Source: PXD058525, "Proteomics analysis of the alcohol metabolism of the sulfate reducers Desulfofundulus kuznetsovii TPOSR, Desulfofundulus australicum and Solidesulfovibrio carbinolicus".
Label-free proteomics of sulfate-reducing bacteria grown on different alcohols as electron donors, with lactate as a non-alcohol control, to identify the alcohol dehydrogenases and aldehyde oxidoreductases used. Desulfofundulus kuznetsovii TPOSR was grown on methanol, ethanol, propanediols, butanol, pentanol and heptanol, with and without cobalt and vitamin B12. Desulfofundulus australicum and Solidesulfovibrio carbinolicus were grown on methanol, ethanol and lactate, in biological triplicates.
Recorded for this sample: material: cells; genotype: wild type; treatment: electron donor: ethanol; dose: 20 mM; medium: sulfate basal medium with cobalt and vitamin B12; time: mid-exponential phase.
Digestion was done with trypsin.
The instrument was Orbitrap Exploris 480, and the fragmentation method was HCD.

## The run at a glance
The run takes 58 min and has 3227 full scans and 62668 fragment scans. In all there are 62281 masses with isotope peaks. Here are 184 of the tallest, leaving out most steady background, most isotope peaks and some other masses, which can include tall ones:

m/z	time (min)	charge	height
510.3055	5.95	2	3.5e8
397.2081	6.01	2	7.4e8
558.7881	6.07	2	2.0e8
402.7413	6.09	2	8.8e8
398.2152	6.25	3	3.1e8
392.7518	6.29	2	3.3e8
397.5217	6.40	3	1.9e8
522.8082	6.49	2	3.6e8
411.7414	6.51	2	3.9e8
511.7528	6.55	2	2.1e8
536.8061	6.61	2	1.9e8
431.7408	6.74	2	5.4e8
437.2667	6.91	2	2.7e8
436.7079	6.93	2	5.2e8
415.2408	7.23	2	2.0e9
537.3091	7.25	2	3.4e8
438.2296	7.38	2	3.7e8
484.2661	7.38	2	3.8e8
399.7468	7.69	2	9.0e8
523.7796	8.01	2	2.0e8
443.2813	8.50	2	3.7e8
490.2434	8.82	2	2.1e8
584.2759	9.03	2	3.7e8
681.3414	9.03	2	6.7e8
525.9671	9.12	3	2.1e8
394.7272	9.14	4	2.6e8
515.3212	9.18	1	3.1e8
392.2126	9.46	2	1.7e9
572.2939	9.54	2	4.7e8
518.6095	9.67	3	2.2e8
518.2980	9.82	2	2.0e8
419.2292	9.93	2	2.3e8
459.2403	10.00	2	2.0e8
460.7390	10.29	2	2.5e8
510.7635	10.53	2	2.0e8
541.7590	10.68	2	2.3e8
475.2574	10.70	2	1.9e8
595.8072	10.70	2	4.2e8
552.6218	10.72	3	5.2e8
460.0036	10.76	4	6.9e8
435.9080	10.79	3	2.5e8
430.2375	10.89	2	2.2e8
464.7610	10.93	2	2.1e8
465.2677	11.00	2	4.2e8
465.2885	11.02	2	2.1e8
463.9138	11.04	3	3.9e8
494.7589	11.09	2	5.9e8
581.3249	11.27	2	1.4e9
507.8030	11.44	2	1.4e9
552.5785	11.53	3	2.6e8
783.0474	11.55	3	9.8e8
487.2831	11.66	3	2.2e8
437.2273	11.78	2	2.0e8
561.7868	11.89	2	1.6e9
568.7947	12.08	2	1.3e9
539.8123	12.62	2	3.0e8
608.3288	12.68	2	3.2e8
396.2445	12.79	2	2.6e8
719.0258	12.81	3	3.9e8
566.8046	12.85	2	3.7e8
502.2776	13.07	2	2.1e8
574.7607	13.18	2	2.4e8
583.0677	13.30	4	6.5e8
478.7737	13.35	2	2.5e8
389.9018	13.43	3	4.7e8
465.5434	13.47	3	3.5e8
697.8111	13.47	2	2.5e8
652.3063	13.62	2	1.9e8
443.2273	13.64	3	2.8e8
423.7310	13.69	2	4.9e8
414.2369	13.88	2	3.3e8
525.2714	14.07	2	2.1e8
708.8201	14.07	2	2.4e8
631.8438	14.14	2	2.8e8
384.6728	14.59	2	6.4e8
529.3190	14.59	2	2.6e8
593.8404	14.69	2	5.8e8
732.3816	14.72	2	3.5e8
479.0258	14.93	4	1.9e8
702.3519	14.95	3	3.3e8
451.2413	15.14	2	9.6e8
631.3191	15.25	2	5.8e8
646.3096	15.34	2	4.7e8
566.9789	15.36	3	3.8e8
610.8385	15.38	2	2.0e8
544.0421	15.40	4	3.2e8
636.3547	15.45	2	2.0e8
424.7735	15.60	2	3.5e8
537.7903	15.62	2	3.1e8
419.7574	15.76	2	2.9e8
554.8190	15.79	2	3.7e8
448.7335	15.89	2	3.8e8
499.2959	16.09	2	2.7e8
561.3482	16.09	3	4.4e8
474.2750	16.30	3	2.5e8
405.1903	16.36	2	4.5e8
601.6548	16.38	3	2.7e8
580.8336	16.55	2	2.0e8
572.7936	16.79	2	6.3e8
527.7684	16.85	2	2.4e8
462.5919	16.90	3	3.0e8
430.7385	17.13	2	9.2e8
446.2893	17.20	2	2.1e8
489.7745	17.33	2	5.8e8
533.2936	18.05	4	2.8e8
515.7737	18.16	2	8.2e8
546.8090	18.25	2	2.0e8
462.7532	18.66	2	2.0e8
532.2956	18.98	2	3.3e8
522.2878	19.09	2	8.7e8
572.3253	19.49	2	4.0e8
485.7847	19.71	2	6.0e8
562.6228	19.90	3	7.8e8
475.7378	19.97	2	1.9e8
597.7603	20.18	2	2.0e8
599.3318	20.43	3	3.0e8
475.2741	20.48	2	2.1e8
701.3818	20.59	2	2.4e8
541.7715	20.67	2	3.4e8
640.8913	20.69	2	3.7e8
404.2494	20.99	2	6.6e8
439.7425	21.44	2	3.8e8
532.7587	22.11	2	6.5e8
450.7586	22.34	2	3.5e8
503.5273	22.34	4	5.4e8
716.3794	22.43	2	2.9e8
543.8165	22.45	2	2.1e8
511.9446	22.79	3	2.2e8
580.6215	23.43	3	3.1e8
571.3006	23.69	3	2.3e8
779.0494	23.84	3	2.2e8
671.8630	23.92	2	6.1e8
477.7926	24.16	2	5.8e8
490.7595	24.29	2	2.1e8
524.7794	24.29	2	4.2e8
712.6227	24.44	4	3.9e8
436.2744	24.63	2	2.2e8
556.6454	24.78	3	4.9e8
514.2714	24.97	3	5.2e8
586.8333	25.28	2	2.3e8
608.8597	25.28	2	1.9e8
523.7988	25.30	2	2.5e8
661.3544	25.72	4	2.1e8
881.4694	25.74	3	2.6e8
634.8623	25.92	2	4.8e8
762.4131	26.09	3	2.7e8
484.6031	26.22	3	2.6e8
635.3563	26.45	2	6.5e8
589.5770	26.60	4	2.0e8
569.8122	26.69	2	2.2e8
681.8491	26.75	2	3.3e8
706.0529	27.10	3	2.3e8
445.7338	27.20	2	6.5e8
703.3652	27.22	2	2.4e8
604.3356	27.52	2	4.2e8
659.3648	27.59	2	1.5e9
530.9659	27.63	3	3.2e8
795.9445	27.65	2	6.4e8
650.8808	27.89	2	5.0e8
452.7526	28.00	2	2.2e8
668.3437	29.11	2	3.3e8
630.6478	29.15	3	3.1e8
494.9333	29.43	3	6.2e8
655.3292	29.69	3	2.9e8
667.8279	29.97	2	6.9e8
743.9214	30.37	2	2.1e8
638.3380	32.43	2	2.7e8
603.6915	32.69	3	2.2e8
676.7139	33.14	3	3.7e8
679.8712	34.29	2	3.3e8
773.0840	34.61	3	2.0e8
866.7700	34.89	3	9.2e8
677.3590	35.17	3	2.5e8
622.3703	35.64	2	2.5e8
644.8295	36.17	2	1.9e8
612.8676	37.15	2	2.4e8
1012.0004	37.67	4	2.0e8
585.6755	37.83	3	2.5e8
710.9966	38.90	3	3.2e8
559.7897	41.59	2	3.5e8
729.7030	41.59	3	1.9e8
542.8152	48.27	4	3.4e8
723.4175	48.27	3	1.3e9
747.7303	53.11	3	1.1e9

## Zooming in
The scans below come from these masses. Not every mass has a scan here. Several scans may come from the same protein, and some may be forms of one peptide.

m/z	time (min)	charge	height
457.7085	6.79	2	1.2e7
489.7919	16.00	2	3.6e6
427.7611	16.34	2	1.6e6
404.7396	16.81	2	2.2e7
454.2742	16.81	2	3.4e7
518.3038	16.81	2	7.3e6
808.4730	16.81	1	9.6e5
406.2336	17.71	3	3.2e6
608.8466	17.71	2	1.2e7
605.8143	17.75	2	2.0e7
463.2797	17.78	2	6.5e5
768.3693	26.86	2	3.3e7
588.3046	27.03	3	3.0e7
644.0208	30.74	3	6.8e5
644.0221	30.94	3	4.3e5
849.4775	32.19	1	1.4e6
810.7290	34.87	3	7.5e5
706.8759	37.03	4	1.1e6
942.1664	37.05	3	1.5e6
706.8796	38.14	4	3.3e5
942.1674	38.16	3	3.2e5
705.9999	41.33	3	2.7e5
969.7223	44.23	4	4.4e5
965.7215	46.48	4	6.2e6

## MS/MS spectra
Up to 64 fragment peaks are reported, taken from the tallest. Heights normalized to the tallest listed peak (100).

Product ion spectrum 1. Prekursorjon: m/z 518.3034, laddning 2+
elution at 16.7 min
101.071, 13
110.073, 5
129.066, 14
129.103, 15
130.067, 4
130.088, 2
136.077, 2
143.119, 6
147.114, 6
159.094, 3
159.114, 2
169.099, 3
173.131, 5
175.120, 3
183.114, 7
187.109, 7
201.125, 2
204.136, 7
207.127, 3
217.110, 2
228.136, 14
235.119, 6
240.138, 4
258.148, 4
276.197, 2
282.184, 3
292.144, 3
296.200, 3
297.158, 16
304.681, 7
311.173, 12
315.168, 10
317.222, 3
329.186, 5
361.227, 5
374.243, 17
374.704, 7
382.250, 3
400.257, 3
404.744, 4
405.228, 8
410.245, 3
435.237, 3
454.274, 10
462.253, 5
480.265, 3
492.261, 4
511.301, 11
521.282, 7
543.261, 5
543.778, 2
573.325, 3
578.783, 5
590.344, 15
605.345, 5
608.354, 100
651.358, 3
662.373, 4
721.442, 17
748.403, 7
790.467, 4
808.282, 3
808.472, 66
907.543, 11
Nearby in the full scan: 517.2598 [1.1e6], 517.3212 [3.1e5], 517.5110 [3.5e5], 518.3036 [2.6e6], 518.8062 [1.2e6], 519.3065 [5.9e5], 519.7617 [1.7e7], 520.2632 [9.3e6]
Identified fragments:
147.114	y1
204.136	y2
317.222	y3
374.243	y4
511.301	y5
608.354	y6
304.681	y6 2+
721.442	y7
361.227	y7 2+
808.472	y8
404.744	y8 2+
907.543	y9
454.274	y9 2+
129.066	b2
228.136	b3
315.168	b4
662.373	b7
129.103	y1-H2O
130.088	y1-NH3
187.109	y2-NH3
790.467	y8-H2O
297.158	b4-H2O
410.245	b5-H2O
101.071	a2
173.131	SL-CO internal
183.114	SL-H2O internal
201.125	SL internal
207.127	PH-CO internal
235.119	PH internal
240.138	AVS-H2O internal
258.148	AVS internal
292.144	PHG internal
405.228	LPHG internal
435.237	SLPH internal
110.073	imm. H
Interpretation: GAVSLPHGLGK, probability 0.99
Source protein: Large ribosomal subunit protein uL1 (rplA, A0A4P6HIM8, Solidesulfovibrio carbinolicus)

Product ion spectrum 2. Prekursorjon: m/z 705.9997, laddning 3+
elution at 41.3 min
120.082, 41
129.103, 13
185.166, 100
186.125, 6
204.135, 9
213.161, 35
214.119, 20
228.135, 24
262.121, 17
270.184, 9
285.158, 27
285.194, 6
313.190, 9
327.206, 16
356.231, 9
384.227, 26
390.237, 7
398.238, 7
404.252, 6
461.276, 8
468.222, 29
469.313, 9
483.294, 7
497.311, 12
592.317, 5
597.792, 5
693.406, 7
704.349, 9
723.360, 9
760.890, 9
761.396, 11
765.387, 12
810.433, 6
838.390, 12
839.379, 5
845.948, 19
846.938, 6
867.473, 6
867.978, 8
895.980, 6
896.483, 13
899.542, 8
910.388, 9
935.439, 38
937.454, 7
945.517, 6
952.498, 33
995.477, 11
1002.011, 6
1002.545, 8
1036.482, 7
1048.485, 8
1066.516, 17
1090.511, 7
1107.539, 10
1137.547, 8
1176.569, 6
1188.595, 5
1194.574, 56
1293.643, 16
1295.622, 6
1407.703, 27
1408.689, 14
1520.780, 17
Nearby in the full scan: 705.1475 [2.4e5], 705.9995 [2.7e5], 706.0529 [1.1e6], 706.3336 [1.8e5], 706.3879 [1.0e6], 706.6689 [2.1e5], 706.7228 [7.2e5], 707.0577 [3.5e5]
Identified fragments:
204.135	y2
390.237	y4
461.276	y5
592.317	y6
723.360	y7
838.390	y8
935.439	y9
468.222	y9 2+
1036.482	y10
1107.539	y11
262.121	b3
129.103	y1-H2O
186.125	y2-H2O
285.194	y3-H2O
1090.511	y11-NH3
1188.595	y12-H2O
120.082	imm. F
Interpretation: GGFLDFDSAVATPDMMASVGK, probability 0.99
Source protein: Large ribosomal subunit protein uL1 (rplA, A0A4P6HIM8, Solidesulfovibrio carbinolicus)
Probable co-eluting peptide: IVGGVAVINVGAATETEMKEK (3+, m/z 706.05): b2 213.161, b3 270.184, b4 327.206, y3 404.252, b6 497.311, y6 765.387, y8 995.477, y9 1066.516, y10 1137.547, y11 1194.574, y12 1293.643, y14 1520.780

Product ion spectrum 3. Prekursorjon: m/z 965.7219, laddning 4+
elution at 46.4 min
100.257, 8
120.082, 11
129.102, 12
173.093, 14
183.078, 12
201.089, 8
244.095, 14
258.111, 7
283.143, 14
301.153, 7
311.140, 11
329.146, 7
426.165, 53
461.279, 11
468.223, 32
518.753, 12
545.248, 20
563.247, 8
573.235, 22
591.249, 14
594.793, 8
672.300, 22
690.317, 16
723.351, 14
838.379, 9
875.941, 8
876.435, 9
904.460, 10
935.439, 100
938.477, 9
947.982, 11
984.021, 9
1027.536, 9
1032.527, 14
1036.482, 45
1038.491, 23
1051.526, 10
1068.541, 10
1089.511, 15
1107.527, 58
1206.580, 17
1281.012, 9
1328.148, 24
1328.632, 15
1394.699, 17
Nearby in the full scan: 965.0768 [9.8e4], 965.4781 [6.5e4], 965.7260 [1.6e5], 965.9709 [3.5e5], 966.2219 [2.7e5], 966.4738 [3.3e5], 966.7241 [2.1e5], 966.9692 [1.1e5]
Against scan 2, this peptide measures about 1743.88 Da heavier. The peaks in common include that scan's y5, y7, y8, y9, y9 2+, y10 and y11.
Identified fragments:
461.279	y5
723.351	y7
838.379	y8
935.439	y9
468.223	y9 2+
1036.482	y10
518.753	y10 2+
1107.527	y11
1206.580	y12
1038.491	y30 3+
201.089	b2
258.111	b3
329.146	b4
591.249	b6
690.317	b7
129.102	y1-H2O
1089.511	y11-H2O
545.248	y11-H2O 2+
594.793	y12-H2O 2+
183.078	b2-H2O
311.140	b4-H2O
426.165	b5-H2O
573.235	b6-H2O
672.300	b7-H2O
1051.526	b21-NH3 2+
173.093	a2
301.153	a4
563.247	a6
244.095	GAD internal
120.082	imm. F
Interpretation: EAGADFVGGDDLIEKVKGGFLDFDSAVATPDMMASVGK, probability 0.90
Source protein: Large ribosomal subunit protein uL1 (rplA, A0A4P6HIM8, Solidesulfovibrio carbinolicus)

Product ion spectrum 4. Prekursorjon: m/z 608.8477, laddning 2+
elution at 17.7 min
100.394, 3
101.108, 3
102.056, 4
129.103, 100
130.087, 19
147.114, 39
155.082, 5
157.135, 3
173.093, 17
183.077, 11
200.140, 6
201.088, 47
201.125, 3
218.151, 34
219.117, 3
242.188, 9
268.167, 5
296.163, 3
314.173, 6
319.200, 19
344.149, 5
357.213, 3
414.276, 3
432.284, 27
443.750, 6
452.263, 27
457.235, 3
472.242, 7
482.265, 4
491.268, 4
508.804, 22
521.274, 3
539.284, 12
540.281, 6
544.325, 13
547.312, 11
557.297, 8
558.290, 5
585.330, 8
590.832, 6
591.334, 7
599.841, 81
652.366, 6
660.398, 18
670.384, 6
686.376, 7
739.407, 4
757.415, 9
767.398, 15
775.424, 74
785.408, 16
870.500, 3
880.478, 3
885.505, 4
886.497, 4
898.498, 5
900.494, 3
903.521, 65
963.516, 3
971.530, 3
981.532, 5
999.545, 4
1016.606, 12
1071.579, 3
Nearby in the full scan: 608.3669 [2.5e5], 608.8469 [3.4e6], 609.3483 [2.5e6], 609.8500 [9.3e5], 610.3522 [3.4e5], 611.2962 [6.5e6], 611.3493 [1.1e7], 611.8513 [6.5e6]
Identified fragments:
147.114	y1
218.151	y2
319.200	y3
432.284	y4
547.312	y5
660.398	y6
775.424	y7
903.521	y8
452.263	y8 2+
1016.606	y9
508.804	y9 2+
544.325	y10 2+
201.088	b2
314.173	b3
557.297	b5
670.384	b6
785.408	b7
898.498	b8
999.545	b9
129.103	y1-H2O
130.087	y1-NH3
200.140	y2-H2O
201.125	y2-NH3
414.276	y4-H2O
757.415	y7-H2O
885.505	y8-H2O
886.497	y8-NH3
443.750	y8-NH3 2+
183.077	b2-H2O
296.163	b3-H2O
539.284	b5-H2O
652.366	b6-H2O
767.398	b7-H2O
880.478	b8-H2O
981.532	b9-H2O
491.268	b9-H2O 2+
102.056	a1
173.093	a2
870.500	a8
599.841	p-H2O 2+
242.188	IK internal
344.149	DID internal
357.213	IKD internal
457.235	DIDL internal
472.242	KDID internal
101.108	imm. K
Interpretation: EAIKDIDLTAK, probability 0.99
Source protein: Large ribosomal subunit protein uL1 (rplA, A0A4P6HIM8, Solidesulfovibrio carbinolicus)

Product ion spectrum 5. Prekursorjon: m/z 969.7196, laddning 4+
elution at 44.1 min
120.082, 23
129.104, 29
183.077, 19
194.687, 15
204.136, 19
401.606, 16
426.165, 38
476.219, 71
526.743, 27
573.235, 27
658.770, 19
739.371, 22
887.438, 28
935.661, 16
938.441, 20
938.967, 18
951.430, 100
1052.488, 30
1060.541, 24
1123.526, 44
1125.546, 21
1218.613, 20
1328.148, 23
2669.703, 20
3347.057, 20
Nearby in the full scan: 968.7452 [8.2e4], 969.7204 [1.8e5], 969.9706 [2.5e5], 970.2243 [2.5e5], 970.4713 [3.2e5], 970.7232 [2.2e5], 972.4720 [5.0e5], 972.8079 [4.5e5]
Identified fragments:
204.136	y2
951.430	y9
476.219	y9 2+
1052.488	y10
526.743	y10 2+
1123.526	y11
129.104	y1-H2O
887.438	y9-CH4SO
183.077	b2-H2O
426.165	b5-H2O
573.235	b6-H2O
120.082	imm. F
Interpretation: EAGADFVGGDDLIEKVKGGFLDFDSAVATPDMM(+15.99)ASVGK, probability 0.30; EAGADFVGGDDLIEKVKGGFLDFDSAVATPDM(+15.99)MASVGK, probability 0.30; something unlisted, probability 0.40
Too few site-determining ions to place the modification firmly.
Source protein: Large ribosomal subunit protein uL1 (rplA, A0A4P6HIM8, Solidesulfovibrio carbinolicus), if the peptide is right

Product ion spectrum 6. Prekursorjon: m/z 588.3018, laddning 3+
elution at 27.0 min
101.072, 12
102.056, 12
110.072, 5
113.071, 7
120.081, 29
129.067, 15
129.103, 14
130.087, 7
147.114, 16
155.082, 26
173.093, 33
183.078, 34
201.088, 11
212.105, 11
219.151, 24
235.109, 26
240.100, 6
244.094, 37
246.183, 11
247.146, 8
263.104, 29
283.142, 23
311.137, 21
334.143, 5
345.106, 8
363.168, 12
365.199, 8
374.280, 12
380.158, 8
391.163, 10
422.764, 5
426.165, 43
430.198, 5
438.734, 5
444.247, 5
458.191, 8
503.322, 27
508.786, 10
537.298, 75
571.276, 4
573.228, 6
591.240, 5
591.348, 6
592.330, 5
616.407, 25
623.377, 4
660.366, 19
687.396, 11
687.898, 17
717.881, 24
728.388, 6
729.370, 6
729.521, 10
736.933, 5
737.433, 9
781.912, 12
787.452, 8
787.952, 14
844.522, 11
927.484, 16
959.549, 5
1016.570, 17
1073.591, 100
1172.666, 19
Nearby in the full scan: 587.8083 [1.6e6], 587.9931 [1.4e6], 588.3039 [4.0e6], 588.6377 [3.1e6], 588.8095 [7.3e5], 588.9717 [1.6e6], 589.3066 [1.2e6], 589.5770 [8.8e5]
Identified fragments:
147.114	y1
246.183	y2
374.280	y3
503.322	y4
616.407	y5
844.522	y7
422.764	y7 2+
959.549	y8
1016.570	y9
508.786	y9 2+
1073.591	y10
537.298	y10 2+
1172.666	y11
660.366	y12 2+
717.881	y13 2+
781.912	y15 2+
201.088	b2
591.240	b6
129.103	y1-H2O
130.087	y1-NH3
183.078	b2-H2O
240.100	b3-H2O
311.137	b4-H2O
426.165	b5-H2O
102.056	a1
173.093	a2
101.072	AG-CO internal
129.067	AG internal
219.151	FV-CO internal
235.109	DF-CO internal
244.094	GAD internal
247.146	FV internal
263.104	DF internal
334.143	ADF internal
345.106	GGDD internal
391.163	GADF internal
120.081	imm. F
Interpretation: EAGADFVGGDDLIEKVK, probability 0.99
Source protein: Large ribosomal subunit protein uL1 (rplA, A0A4P6HIM8, Solidesulfovibrio carbinolicus)

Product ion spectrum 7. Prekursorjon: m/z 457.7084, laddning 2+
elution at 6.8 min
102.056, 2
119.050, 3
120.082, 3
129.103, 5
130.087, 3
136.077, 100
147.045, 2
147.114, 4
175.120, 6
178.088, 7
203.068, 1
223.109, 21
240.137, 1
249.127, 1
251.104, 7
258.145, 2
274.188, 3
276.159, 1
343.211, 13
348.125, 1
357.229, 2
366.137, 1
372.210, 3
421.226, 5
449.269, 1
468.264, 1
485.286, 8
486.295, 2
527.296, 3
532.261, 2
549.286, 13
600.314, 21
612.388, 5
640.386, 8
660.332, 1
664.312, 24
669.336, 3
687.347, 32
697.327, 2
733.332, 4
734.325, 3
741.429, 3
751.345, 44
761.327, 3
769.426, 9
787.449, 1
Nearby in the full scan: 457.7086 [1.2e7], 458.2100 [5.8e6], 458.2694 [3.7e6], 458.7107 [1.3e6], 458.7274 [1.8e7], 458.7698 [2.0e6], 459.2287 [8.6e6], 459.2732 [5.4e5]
Identified fragments:
175.120	y1
274.188	y2
421.226	y3
549.286	y4
664.312	y5
751.345	y6
251.104	b2
357.229	y3-CH4SO
485.286	y4-CH4SO
532.261	y4-NH3
600.314	y5-CH4SO
687.347	y6-CH4SO
733.332	y6-H2O
734.325	y6-NH3
348.125	b3-H2O
223.109	a2
203.068	SD internal
136.077	imm. Y
Interpretation: YSDQM(+15.99)VR, probability 0.99
Source protein: Large ribosomal subunit protein uL1 (rplA, A0A4P6HIM8, Solidesulfovibrio carbinolicus)

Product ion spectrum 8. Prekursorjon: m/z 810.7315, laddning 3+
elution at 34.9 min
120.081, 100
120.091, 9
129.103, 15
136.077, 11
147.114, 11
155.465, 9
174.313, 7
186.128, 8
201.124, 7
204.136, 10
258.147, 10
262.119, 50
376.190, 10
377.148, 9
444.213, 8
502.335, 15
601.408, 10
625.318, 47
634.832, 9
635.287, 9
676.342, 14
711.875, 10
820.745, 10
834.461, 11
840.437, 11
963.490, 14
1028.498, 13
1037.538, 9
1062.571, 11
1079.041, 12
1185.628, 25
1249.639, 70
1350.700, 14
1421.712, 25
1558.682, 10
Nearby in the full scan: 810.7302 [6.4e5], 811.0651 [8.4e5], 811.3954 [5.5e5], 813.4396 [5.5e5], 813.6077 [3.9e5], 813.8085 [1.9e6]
Compared with scan 2, this peptide measures about 314.20 Da heavier. The peaks in common include that scan's b3 and y2. Moved by the same mass, divided by the ion's charge: scan 2's y7 to 1037.538 (y10 here), y9 to 1249.639 (y12 here), y9 2+ to 625.318 (y12 2+ here), y10 to 1350.700 (y13 here), y11 to 1421.712 (y14 here).
Identified fragments:
147.114	y1
204.136	y2
502.335	y5
601.408	y6
1037.538	y10
1249.639	y12
625.318	y12 2+
1350.700	y13
1421.712	y14
1028.498	y20 2+
262.119	b3
129.103	y1-H2O
258.147	SAV internal
376.190	FLD internal
120.081	imm. F
Interpretation: GGFLDFDSAVATPDMM(+15.99)ASVGKIGK, probability 0.55; GGFLDFDSAVATPDM(+15.99)MASVGKIGK, probability 0.35
Too few site-determining ions to place the modification firmly.
Source protein: Large ribosomal subunit protein uL1 (rplA, A0A4P6HIM8, Solidesulfovibrio carbinolicus)

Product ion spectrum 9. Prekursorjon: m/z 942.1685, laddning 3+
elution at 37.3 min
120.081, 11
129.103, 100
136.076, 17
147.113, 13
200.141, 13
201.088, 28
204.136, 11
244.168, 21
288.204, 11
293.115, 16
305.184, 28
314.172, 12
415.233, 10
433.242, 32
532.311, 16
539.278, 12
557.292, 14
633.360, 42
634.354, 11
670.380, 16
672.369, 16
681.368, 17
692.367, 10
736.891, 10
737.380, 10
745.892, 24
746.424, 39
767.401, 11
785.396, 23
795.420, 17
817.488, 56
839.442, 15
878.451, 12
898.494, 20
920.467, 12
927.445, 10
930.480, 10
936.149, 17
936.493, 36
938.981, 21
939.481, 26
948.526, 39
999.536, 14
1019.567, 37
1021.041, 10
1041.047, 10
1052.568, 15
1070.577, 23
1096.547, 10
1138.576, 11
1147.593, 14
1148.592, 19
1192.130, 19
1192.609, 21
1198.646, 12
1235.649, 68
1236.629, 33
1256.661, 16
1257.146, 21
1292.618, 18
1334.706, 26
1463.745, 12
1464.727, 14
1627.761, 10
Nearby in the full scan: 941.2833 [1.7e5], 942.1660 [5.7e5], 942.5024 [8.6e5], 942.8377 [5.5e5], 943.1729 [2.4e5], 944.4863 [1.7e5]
Against scan 4, this peptide measures about 1607.80 Da heavier. Shared peaks include that scan's b2, b3, b5, b6, b7, b8, b9 and y1.
Identified fragments:
147.113	y1
204.136	y2
305.184	y3
433.242	y4
532.311	y5
633.360	y6
817.488	y8
948.526	y9
1019.567	y10
1148.592	y11
1235.649	y12
1334.706	y13
1463.745	y14
1192.130	y22 2+
201.088	b2
314.172	b3
557.292	b5
670.380	b6
785.396	b7
898.494	b8
999.536	b9
1070.577	b10
681.368	b12 2+
745.892	b13 2+
795.420	b14 2+
938.981	b17 2+
1096.547	b20 2+
129.103	y1-H2O
415.233	y4-H2O
539.278	b5-H2O
767.401	b7-H2O
1052.568	b10-H2O
672.369	b12-H2O 2+
736.891	b13-H2O 2+
737.380	b13-NH3 2+
930.480	b17-NH3 2+
1138.576	b21-NH3 2+
936.149	p-H2O 3+
936.493	p-NH3 3+
200.141	AK internal
293.115	YE internal
136.076	imm. Y
939.481	b17 2+ isotope
Interpretation: EAIKDIDLTAKYEVSEAMALTVQTGK, probability 0.99
Source protein: Large ribosomal subunit protein uL1 (rplA, A0A4P6HIM8, Solidesulfovibrio carbinolicus)

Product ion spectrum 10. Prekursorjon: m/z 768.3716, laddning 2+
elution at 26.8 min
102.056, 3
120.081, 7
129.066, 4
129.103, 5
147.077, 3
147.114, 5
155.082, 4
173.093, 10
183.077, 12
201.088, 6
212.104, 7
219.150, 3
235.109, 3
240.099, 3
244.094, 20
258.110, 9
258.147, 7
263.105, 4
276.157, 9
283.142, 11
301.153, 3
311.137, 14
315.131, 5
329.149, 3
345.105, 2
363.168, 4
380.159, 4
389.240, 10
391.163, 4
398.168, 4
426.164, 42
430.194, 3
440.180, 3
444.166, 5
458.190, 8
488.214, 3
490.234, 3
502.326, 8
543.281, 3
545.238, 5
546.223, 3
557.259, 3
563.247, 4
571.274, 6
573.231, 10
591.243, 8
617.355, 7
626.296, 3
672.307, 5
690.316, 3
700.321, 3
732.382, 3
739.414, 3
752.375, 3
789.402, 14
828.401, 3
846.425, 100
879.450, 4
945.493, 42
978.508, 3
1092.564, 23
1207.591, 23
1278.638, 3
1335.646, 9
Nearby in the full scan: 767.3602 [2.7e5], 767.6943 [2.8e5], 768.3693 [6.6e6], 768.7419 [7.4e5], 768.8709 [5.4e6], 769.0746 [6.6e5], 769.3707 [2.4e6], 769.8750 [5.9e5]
Against scan 6, the neutral mass is about 227.15 Da lighter. The peaks in common include that scan's b2, b6 and y1. Shifted by that mass: scan 6's y7 to 617.355 (y5 here), y8 to 732.382 (y6 here), y9 to 789.402 (y7 here), y10 to 846.425 (y8 here), y11 to 945.493 (y9 here).
Identified fragments:
147.114	y1
276.157	y2
389.240	y3
502.326	y4
617.355	y5
732.382	y6
789.402	y7
846.425	y8
945.493	y9
1092.564	y10
1207.591	y11
1278.638	y12
1335.646	y13
201.088	b2
258.110	b3
329.149	b4
591.243	b6
690.316	b7
129.103	y1-H2O
258.147	y2-H2O
183.077	b2-H2O
240.099	b3-H2O
311.137	b4-H2O
426.164	b5-H2O
573.231	b6-H2O
672.307	b7-H2O
102.056	a1
173.093	a2
301.153	a4
563.247	a6
129.066	AG internal
235.109	DF-CO internal
244.094	GAD internal
263.105	DF internal
315.131	AGAD internal
345.105	GGDD internal
391.163	GADF internal
120.081	imm. F
Interpretation: EAGADFVGGDDLIEK, probability 0.99
Source protein: Large ribosomal subunit protein uL1 (rplA, A0A4P6HIM8, Solidesulfovibrio carbinolicus)

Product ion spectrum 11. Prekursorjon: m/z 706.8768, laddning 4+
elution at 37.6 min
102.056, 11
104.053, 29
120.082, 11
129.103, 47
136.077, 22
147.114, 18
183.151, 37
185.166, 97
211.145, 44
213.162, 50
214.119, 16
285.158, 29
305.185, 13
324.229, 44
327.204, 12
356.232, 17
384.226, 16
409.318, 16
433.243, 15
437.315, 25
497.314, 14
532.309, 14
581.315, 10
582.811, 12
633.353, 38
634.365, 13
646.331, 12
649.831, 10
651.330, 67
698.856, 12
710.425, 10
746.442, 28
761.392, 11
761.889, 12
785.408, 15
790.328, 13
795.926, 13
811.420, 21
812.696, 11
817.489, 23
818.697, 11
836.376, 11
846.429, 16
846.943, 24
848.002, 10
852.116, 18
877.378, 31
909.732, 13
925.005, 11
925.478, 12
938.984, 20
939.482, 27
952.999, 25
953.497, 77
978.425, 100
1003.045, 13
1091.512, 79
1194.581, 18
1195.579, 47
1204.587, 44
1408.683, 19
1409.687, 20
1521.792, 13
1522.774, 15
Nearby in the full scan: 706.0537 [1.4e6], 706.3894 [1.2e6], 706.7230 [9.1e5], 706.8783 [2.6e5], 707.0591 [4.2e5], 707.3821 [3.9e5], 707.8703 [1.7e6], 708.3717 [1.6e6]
Same neutral mass as scan 9, at another charge and at about the same time. Shared peaks include that scan's b7, b17 2+, y1, y3, y4, y5, y6 and y8.
Identified fragments:
147.114	y1
305.185	y3
433.243	y4
532.309	y5
633.353	y6
746.442	y7
817.489	y8
785.408	b7
938.984	b17 2+
129.103	y1-H2O
102.056	a1
104.053	imm. M
136.077	imm. Y
939.482	b17 2+ isotope
Interpretation: EAIKDIDLTAKYEVSEAMALTVQTGK, probability 0.90
Source protein: Large ribosomal subunit protein uL1 (rplA, A0A4P6HIM8, Solidesulfovibrio carbinolicus)

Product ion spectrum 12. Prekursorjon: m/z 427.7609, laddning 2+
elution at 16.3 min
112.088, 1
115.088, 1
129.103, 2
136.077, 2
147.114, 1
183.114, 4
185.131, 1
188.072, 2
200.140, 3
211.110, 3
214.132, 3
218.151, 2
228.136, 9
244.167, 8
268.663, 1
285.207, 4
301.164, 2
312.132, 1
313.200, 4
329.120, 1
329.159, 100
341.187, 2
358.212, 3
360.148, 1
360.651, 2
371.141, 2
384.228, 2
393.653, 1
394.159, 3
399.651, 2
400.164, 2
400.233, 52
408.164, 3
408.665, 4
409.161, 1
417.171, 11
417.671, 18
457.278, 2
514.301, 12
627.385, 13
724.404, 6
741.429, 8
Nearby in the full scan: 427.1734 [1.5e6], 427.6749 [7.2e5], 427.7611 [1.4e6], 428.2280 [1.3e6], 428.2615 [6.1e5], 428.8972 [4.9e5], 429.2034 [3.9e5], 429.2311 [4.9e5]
Identified fragments:
147.114	y1
244.167	y2
358.212	y3
457.278	y4
514.301	y5
627.385	y6
741.429	y7
228.136	b2
129.103	y1-H2O
341.187	y3-NH3
724.404	y7-NH3
211.110	b2-NH3
200.140	a2
384.228	NLGV internal
Interpretation: LNLGVNPK, probability 0.99
Source protein: Large ribosomal subunit protein uL1 (rplA, A0A4P6HIM8, Solidesulfovibrio carbinolicus)

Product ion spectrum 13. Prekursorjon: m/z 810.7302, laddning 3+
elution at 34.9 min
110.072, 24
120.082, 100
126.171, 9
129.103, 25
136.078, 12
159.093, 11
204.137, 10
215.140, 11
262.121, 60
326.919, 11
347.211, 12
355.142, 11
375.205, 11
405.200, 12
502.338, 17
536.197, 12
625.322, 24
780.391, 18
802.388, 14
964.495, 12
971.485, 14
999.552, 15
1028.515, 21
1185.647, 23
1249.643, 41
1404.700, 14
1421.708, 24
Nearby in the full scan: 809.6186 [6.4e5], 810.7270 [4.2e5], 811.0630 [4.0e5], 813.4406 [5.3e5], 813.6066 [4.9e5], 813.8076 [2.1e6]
Relative to scan 2, this peptide measures about 314.19 Da heavier. Shared peaks include that scan's b3 and y2. Moved by the same mass, divided by the ion's charge: scan 2's y9 to 1249.643 (y12 here), y9 2+ to 625.322 (y12 2+ here), y11 to 1421.708 (y14 here).
Identified fragments:
204.137	y2
502.338	y5
1249.643	y12
625.322	y12 2+
1421.708	y14
1028.515	y20 2+
262.121	b3
375.205	b4
129.103	y1-H2O
1404.700	y14-NH3
347.211	a4
120.082	imm. F
Interpretation: GGFLDFDSAVATPDMM(+15.99)ASVGKIGK, probability 0.50; GGFLDFDSAVATPDM(+15.99)MASVGKIGK, probability 0.40
Too few site-determining ions to place the modification firmly.
Source protein: Large ribosomal subunit protein uL1 (rplA, A0A4P6HIM8, Solidesulfovibrio carbinolicus)

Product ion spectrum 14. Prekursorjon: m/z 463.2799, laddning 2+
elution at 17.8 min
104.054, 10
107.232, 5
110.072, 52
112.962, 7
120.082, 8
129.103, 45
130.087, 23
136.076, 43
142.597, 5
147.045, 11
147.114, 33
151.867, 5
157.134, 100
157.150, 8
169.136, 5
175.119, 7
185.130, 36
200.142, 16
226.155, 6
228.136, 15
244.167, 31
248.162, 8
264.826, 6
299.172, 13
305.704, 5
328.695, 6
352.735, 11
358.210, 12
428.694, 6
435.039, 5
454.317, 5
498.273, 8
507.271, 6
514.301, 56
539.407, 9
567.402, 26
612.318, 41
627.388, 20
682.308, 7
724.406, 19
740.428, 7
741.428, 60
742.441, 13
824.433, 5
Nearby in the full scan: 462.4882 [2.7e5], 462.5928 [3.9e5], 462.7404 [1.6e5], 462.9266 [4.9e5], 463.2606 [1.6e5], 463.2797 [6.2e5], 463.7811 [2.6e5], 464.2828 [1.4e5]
Against scan 12, the neutral mass is about 71.04 Da heavier. Shared peaks include scan 12's y1, y2, y3, y5, y6 and y7. Shifted by that mass: that scan's b2 to 299.172 (b3 here).
Identified fragments:
147.114	y1
244.167	y2
358.210	y3
514.301	y5
627.388	y6
741.428	y7
185.130	b2
299.172	b3
129.103	y1-H2O
130.087	y1-NH3
226.155	y2-H2O
724.406	y7-NH3
157.134	a2
200.142	LN-CO internal
228.136	LN internal
Interpretation: ALNLGVNPK, probability 0.99
Source protein: Large ribosomal subunit protein uL1 (rplA, A0A4P6HIM8, Solidesulfovibrio carbinolicus)

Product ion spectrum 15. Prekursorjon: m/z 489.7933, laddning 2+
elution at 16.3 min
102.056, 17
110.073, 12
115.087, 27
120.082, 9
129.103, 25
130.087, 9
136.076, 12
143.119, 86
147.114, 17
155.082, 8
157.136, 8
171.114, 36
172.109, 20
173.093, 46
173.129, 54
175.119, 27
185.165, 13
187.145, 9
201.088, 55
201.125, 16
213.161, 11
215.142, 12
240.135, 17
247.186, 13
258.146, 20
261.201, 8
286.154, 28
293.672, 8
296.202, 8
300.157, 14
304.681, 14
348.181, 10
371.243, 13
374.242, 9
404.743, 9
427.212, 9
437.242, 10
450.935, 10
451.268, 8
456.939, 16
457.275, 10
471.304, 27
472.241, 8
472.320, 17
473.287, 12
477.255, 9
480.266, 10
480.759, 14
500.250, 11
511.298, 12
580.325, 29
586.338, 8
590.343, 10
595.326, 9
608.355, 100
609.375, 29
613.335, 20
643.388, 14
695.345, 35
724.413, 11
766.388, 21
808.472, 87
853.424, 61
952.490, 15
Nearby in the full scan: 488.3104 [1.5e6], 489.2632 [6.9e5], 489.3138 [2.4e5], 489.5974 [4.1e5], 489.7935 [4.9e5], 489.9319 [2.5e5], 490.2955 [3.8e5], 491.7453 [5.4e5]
Against scan 1, the neutral mass is about 57.02 Da lighter. Shared peaks include scan 1's y1, y4, y5, y6, y6 2+, y8 and y8 2+. Shifted by that mass: scan 1's b3 to 171.114 (b2 here), b4 to 258.146 (b3 here).
Identified fragments:
147.114	y1
374.242	y4
511.298	y5
608.355	y6
304.681	y6 2+
808.472	y8
404.743	y8 2+
171.114	b2
258.146	b3
129.103	y1-H2O
130.087	y1-NH3
240.135	b3-H2O
143.119	a2
110.073	imm. H
Interpretation: AVSLPHGLGK, probability 0.99
Source protein: Large ribosomal subunit protein uL1 (rplA, A0A4P6HIM8, Solidesulfovibrio carbinolicus)

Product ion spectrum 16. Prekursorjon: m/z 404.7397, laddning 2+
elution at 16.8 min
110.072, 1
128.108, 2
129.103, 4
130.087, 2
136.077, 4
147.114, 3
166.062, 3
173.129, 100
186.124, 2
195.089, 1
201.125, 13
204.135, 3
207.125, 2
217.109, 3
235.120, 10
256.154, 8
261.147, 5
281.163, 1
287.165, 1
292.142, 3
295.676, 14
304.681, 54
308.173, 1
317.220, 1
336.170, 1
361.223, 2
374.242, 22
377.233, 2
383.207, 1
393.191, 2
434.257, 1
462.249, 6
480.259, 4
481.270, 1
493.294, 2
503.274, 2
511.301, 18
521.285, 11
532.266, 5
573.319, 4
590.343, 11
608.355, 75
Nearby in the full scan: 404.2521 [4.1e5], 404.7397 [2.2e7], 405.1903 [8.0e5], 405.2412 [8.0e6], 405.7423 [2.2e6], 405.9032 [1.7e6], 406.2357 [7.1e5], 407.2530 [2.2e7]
Relative to scan 15, this peptide measures about 170.11 Da lighter. Recurring here: scan 15's y1, y4, y5, y6 and y6 2+.
Identified fragments:
147.114	y1
204.135	y2
317.220	y3
374.242	y4
511.301	y5
256.154	y5 2+
608.355	y6
304.681	y6 2+
361.223	y7 2+
201.125	b2
129.103	y1-H2O
130.087	y1-NH3
186.124	y2-H2O
173.129	a2
195.089	HG internal
207.125	PH-CO internal
235.120	PH internal
292.142	PHG internal
308.173	HGL internal
462.249	PHGLG internal
110.072	imm. H
Interpretation: SLPHGLGK, probability 0.99
Source protein: Large ribosomal subunit protein uL1 (rplA, A0A4P6HIM8, Solidesulfovibrio carbinolicus)

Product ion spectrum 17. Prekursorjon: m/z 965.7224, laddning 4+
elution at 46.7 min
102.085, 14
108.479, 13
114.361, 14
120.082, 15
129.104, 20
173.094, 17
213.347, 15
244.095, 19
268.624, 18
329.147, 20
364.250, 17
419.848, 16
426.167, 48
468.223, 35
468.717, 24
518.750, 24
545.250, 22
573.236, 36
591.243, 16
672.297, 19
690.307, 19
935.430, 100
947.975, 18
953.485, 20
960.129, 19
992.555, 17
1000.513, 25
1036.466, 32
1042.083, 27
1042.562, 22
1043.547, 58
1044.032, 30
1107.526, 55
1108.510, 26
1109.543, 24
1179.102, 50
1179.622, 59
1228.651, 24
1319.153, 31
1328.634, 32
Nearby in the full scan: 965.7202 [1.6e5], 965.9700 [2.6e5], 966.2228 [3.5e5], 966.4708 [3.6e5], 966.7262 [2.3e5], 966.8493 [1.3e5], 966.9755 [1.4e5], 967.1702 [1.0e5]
Same precursor as scan 3 and at about the same time. Shared peaks include scan 3's b4, b6, b7, y9, y9 2+, y10, y10 2+ and y11.
Identified fragments:
935.430	y9
468.223	y9 2+
1036.466	y10
518.750	y10 2+
1107.526	y11
329.147	b4
591.243	b6
690.307	b7
129.104	y1-H2O
545.250	y11-H2O 2+
426.167	b5-H2O
573.236	b6-H2O
672.297	b7-H2O
173.094	a2
244.095	GAD internal
120.082	imm. F
Interpretation: EAGADFVGGDDLIEKVKGGFLDFDSAVATPDMMASVGK, probability 0.60; something unlisted, probability 0.40
Source protein: Large ribosomal subunit protein uL1 (rplA, A0A4P6HIM8, Solidesulfovibrio carbinolicus), if the peptide is right

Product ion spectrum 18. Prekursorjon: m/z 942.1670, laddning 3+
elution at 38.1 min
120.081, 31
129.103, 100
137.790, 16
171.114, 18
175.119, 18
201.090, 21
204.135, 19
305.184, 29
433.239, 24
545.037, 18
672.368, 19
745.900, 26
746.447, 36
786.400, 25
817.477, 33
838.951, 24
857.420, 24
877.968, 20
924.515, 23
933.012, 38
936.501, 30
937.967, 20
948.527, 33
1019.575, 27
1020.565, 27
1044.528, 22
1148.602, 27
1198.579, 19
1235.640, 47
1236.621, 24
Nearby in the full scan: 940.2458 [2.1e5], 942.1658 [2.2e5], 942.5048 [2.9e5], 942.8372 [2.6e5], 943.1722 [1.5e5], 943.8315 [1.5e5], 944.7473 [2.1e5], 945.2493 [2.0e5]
The same neutral mass as scan 11, at another charge. Recurring here: that scan's y3, y4, y7 and y8.
Identified fragments:
204.135	y2
305.184	y3
433.239	y4
746.447	y7
817.477	y8
948.527	y9
1019.575	y10
1148.602	y11
1235.640	y12
877.968	y16 2+
1020.565	y19 2+
201.090	b2
745.900	b13 2+
838.951	b15 2+
129.103	y1-H2O
672.368	b12-H2O 2+
936.501	p-NH3 3+
Interpretation: EAIKDIDLTAKYEVSEAMALTVQTGK, probability 0.90
Source protein: Large ribosomal subunit protein uL1 (rplA, A0A4P6HIM8, Solidesulfovibrio carbinolicus)

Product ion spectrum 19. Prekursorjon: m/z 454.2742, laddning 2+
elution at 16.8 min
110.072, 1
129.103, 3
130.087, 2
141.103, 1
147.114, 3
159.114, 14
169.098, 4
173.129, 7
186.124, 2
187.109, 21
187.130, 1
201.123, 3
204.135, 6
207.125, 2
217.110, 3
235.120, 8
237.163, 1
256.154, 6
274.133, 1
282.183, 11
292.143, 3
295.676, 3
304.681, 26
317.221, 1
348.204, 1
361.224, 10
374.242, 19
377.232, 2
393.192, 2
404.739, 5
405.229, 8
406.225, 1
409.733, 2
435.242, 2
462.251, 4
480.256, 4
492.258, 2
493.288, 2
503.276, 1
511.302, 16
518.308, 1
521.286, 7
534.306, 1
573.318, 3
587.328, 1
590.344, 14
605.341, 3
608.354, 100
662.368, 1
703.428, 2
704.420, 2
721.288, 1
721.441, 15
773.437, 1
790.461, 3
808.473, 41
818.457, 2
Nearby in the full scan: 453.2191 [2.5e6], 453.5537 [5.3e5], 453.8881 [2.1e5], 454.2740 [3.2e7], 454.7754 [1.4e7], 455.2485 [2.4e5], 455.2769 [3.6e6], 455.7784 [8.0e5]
Relative to scan 15, the neutral mass is about 71.04 Da lighter. Shared peaks include that scan's y1, y4, y5, y6, y6 2+, y8 and y8 2+. Shifted by that mass: that scan's b3 to 187.109 (b2 here).
Identified fragments:
147.114	y1
204.135	y2
317.221	y3
374.242	y4
511.302	y5
256.154	y5 2+
608.354	y6
304.681	y6 2+
721.441	y7
361.224	y7 2+
808.473	y8
404.739	y8 2+
187.109	b2
534.306	b5
704.420	b7
129.103	y1-H2O
130.087	y1-NH3
186.124	y2-H2O
790.461	y8-H2O
169.098	b2-H2O
282.183	b3-H2O
573.318	b6-H2O
159.114	a2
173.129	SL-CO internal
201.123	SL internal
207.125	PH-CO internal
235.120	PH internal
292.143	PHG internal
348.204	LPH internal
405.229	LPHG internal
462.251	PHGLG internal
110.072	imm. H
Interpretation: VSLPHGLGK, probability 0.99
Source protein: Large ribosomal subunit protein uL1 (rplA, A0A4P6HIM8, Solidesulfovibrio carbinolicus)

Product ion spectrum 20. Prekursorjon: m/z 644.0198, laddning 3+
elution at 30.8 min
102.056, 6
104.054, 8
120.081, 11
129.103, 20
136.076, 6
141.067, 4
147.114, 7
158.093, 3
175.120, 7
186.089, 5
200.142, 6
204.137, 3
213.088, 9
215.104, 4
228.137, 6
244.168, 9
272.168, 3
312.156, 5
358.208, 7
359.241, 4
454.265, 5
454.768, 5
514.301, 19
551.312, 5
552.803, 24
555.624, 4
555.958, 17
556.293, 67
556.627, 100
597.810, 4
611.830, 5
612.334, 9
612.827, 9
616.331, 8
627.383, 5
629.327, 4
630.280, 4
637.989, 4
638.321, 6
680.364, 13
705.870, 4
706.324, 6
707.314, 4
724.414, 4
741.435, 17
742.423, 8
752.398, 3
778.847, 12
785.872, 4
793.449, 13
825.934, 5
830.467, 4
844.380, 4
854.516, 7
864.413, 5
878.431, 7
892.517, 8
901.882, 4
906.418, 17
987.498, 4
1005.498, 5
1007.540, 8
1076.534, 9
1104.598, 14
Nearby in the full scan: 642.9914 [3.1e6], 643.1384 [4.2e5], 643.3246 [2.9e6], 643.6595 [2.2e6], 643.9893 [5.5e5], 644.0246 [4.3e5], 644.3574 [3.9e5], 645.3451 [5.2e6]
Compared with scan 14, this peptide measures about 1004.49 Da heavier. Recurring here: that scan's y1, y2, y3, y5, y6 and y7.
Identified fragments:
147.114	y1
244.168	y2
358.208	y3
514.301	y5
627.383	y6
741.435	y7
854.516	y8
200.142	b2
906.418	b8
1005.498	b9
1076.534	b10
129.103	y1-H2O
724.414	y7-NH3
454.768	y9-NH3 2+
987.498	b9-H2O
878.431	a8
102.056	imm. E
120.081	imm. F
Interpretation: AKFDETVDVALNLGVNPK, probability 0.99
Source protein: Large ribosomal subunit protein uL1 (rplA, A0A4P6HIM8, Solidesulfovibrio carbinolicus)

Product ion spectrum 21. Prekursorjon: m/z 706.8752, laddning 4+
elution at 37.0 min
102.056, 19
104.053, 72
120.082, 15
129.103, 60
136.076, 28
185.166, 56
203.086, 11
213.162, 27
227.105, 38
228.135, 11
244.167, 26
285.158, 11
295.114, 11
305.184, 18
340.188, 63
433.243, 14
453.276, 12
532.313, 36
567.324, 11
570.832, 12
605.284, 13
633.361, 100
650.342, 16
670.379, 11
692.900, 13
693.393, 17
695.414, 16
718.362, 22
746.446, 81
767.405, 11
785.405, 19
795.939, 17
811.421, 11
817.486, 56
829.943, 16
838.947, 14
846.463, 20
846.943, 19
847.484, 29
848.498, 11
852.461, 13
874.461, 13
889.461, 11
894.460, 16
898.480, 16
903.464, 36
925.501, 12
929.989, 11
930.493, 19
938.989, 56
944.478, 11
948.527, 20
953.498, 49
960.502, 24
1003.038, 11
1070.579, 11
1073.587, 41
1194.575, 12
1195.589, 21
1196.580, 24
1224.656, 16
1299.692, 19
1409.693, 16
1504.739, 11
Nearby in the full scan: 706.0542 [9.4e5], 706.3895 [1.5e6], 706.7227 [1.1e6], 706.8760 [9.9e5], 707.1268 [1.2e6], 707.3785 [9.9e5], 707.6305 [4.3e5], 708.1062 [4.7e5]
Same precursor as scan 11. Shared peaks include scan 11's b7, b17 2+, y3, y4, y5, y6, y7 and y8.
Identified fragments:
305.184	y3
433.243	y4
532.313	y5
633.361	y6
746.446	y7
817.486	y8
948.527	y9
670.379	b6
785.405	b7
1070.579	b10
838.947	b15 2+
903.464	b16 2+
938.989	b17 2+
874.461	b24 3+
129.103	y1-H2O
767.405	b7-H2O
829.943	b15-H2O 2+
894.460	b16-H2O 2+
929.989	b17-H2O 2+
102.056	a1
203.086	AM internal
228.135	VQ internal
104.053	imm. M
136.076	imm. Y
930.493	b17-H2O 2+ isotope
Interpretation: EAIKDIDLTAKYEVSEAMALTVQTGK, probability 0.99
Source protein: Large ribosomal subunit protein uL1 (rplA, A0A4P6HIM8, Solidesulfovibrio carbinolicus)

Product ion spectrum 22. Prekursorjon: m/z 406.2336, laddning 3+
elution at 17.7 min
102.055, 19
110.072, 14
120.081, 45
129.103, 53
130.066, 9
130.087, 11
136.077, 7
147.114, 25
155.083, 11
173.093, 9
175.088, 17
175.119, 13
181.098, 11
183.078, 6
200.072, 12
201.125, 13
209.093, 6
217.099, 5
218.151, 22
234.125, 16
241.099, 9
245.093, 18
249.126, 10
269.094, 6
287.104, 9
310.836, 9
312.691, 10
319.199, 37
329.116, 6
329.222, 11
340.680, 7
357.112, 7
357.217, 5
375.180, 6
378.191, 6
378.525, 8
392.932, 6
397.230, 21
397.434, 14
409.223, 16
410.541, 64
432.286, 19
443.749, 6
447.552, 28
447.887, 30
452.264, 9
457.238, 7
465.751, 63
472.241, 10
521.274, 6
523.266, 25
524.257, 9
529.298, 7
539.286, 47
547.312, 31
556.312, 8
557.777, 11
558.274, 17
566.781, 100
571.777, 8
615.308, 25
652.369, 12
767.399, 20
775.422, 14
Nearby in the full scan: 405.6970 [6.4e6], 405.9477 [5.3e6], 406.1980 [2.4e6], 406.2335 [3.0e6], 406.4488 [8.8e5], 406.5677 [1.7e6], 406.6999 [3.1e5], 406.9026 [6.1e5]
The same neutral mass as scan 4, in a different charge state and at about the same time. Shared peaks include scan 4's y1, y2, y3, y4, y5, y7 and y8 2+.
Identified fragments:
147.114	y1
218.151	y2
319.199	y3
432.286	y4
547.312	y5
775.422	y7
452.264	y8 2+
129.103	y1-H2O
130.087	y1-NH3
201.125	y2-NH3
529.298	y5-H2O
443.749	y8-NH3 2+
183.078	b2-H2O
539.286	b5-H2O
652.369	b6-H2O
767.399	b7-H2O
102.055	a1
173.093	a2
357.217	IKD internal
472.241	KDID internal
Interpretation: EAIKDIDLTAK, probability 0.99
Source protein: Large ribosomal subunit protein uL1 (rplA, A0A4P6HIM8, Solidesulfovibrio carbinolicus)

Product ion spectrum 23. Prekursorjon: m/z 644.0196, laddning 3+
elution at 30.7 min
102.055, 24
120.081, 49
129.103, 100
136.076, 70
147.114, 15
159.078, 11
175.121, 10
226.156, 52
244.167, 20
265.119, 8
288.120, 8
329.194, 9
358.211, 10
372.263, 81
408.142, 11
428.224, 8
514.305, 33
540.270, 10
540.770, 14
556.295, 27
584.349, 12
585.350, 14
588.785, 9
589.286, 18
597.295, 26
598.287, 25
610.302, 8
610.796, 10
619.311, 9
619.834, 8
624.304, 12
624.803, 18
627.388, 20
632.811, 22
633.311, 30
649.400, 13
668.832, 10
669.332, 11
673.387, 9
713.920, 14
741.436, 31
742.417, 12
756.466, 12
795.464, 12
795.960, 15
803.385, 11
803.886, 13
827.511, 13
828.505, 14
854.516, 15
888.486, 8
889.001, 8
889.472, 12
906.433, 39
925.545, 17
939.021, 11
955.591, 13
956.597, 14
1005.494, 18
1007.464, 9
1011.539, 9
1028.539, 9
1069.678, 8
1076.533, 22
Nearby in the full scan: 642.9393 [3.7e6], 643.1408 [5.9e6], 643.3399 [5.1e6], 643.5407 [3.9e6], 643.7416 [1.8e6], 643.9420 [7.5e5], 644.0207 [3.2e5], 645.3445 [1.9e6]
The same precursor as scan 20 and at about the same time. Shared peaks include scan 20's b10, y1, y2, y3, y5, y6, y7 and y8.
Identified fragments:
147.114	y1
244.167	y2
358.211	y3
514.305	y5
627.388	y6
741.436	y7
854.516	y8
925.545	y9
906.433	b8
1005.494	b9
1076.533	b10
129.103	y1-H2O
226.156	y2-H2O
329.194	b3-H2O
102.055	imm. E
120.081	imm. F
Interpretation: AKFDETVDVALNLGVNPK, probability 0.99
Source protein: Large ribosomal subunit protein uL1 (rplA, A0A4P6HIM8, Solidesulfovibrio carbinolicus)

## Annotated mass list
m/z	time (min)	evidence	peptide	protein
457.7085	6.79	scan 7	YSDQM(+15.99)VR	rplA
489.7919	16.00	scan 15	AVSLPHGLGK	rplA
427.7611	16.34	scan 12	LNLGVNPK	rplA
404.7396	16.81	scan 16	SLPHGLGK	rplA
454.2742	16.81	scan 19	VSLPHGLGK	rplA
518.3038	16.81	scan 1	GAVSLPHGLGK	rplA
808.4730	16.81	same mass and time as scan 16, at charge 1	SLPHGLGK	rplA
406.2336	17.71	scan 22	EAIKDIDLTAK	rplA
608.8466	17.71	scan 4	EAIKDIDLTAK	rplA
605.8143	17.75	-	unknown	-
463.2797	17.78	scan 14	ALNLGVNPK	rplA
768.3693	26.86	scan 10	EAGADFVGGDDLIEK	rplA
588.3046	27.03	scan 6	EAGADFVGGDDLIEKVK	rplA
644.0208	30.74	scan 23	AKFDETVDVALNLGVNPK	rplA
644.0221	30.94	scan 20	AKFDETVDVALNLGVNPK	rplA
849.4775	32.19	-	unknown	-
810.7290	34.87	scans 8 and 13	GGFLDFDSAVATPDMM(+15.99)ASVGKIGK (site uncertain)	rplA
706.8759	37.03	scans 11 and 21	EAIKDIDLTAKYEVSEAMALTVQTGK	rplA
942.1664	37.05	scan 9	EAIKDIDLTAKYEVSEAMALTVQTGK	rplA
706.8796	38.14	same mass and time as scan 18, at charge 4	EAIKDIDLTAKYEVSEAMALTVQTGK	rplA
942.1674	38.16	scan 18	EAIKDIDLTAKYEVSEAMALTVQTGK	rplA
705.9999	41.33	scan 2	GGFLDFDSAVATPDMMASVGK	rplA
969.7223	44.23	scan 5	EAGADFVGGDDLIEKVKGGFLDFDSAVATPDMM(+15.99)ASVGK (only a guess)	rplA, if the peptide is right
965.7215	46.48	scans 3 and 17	EAGADFVGGDDLIEKVKGGFLDFDSAVATPDMMASVGK	rplA

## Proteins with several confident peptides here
- Scans 1, 2, 3, 4, 6, 7, 8, 9, 10, 11, 12, 13, 14, 15, 16, 18, 19, 20, 21, 22 and 23: 15 peptides of Large ribosomal subunit protein uL1 (rplA, A0A4P6HIM8, Solidesulfovibrio carbinolicus). These scans cover residues 10-71 and 89-129 of its 235 residues. Scans 5 and 17 may belong here too.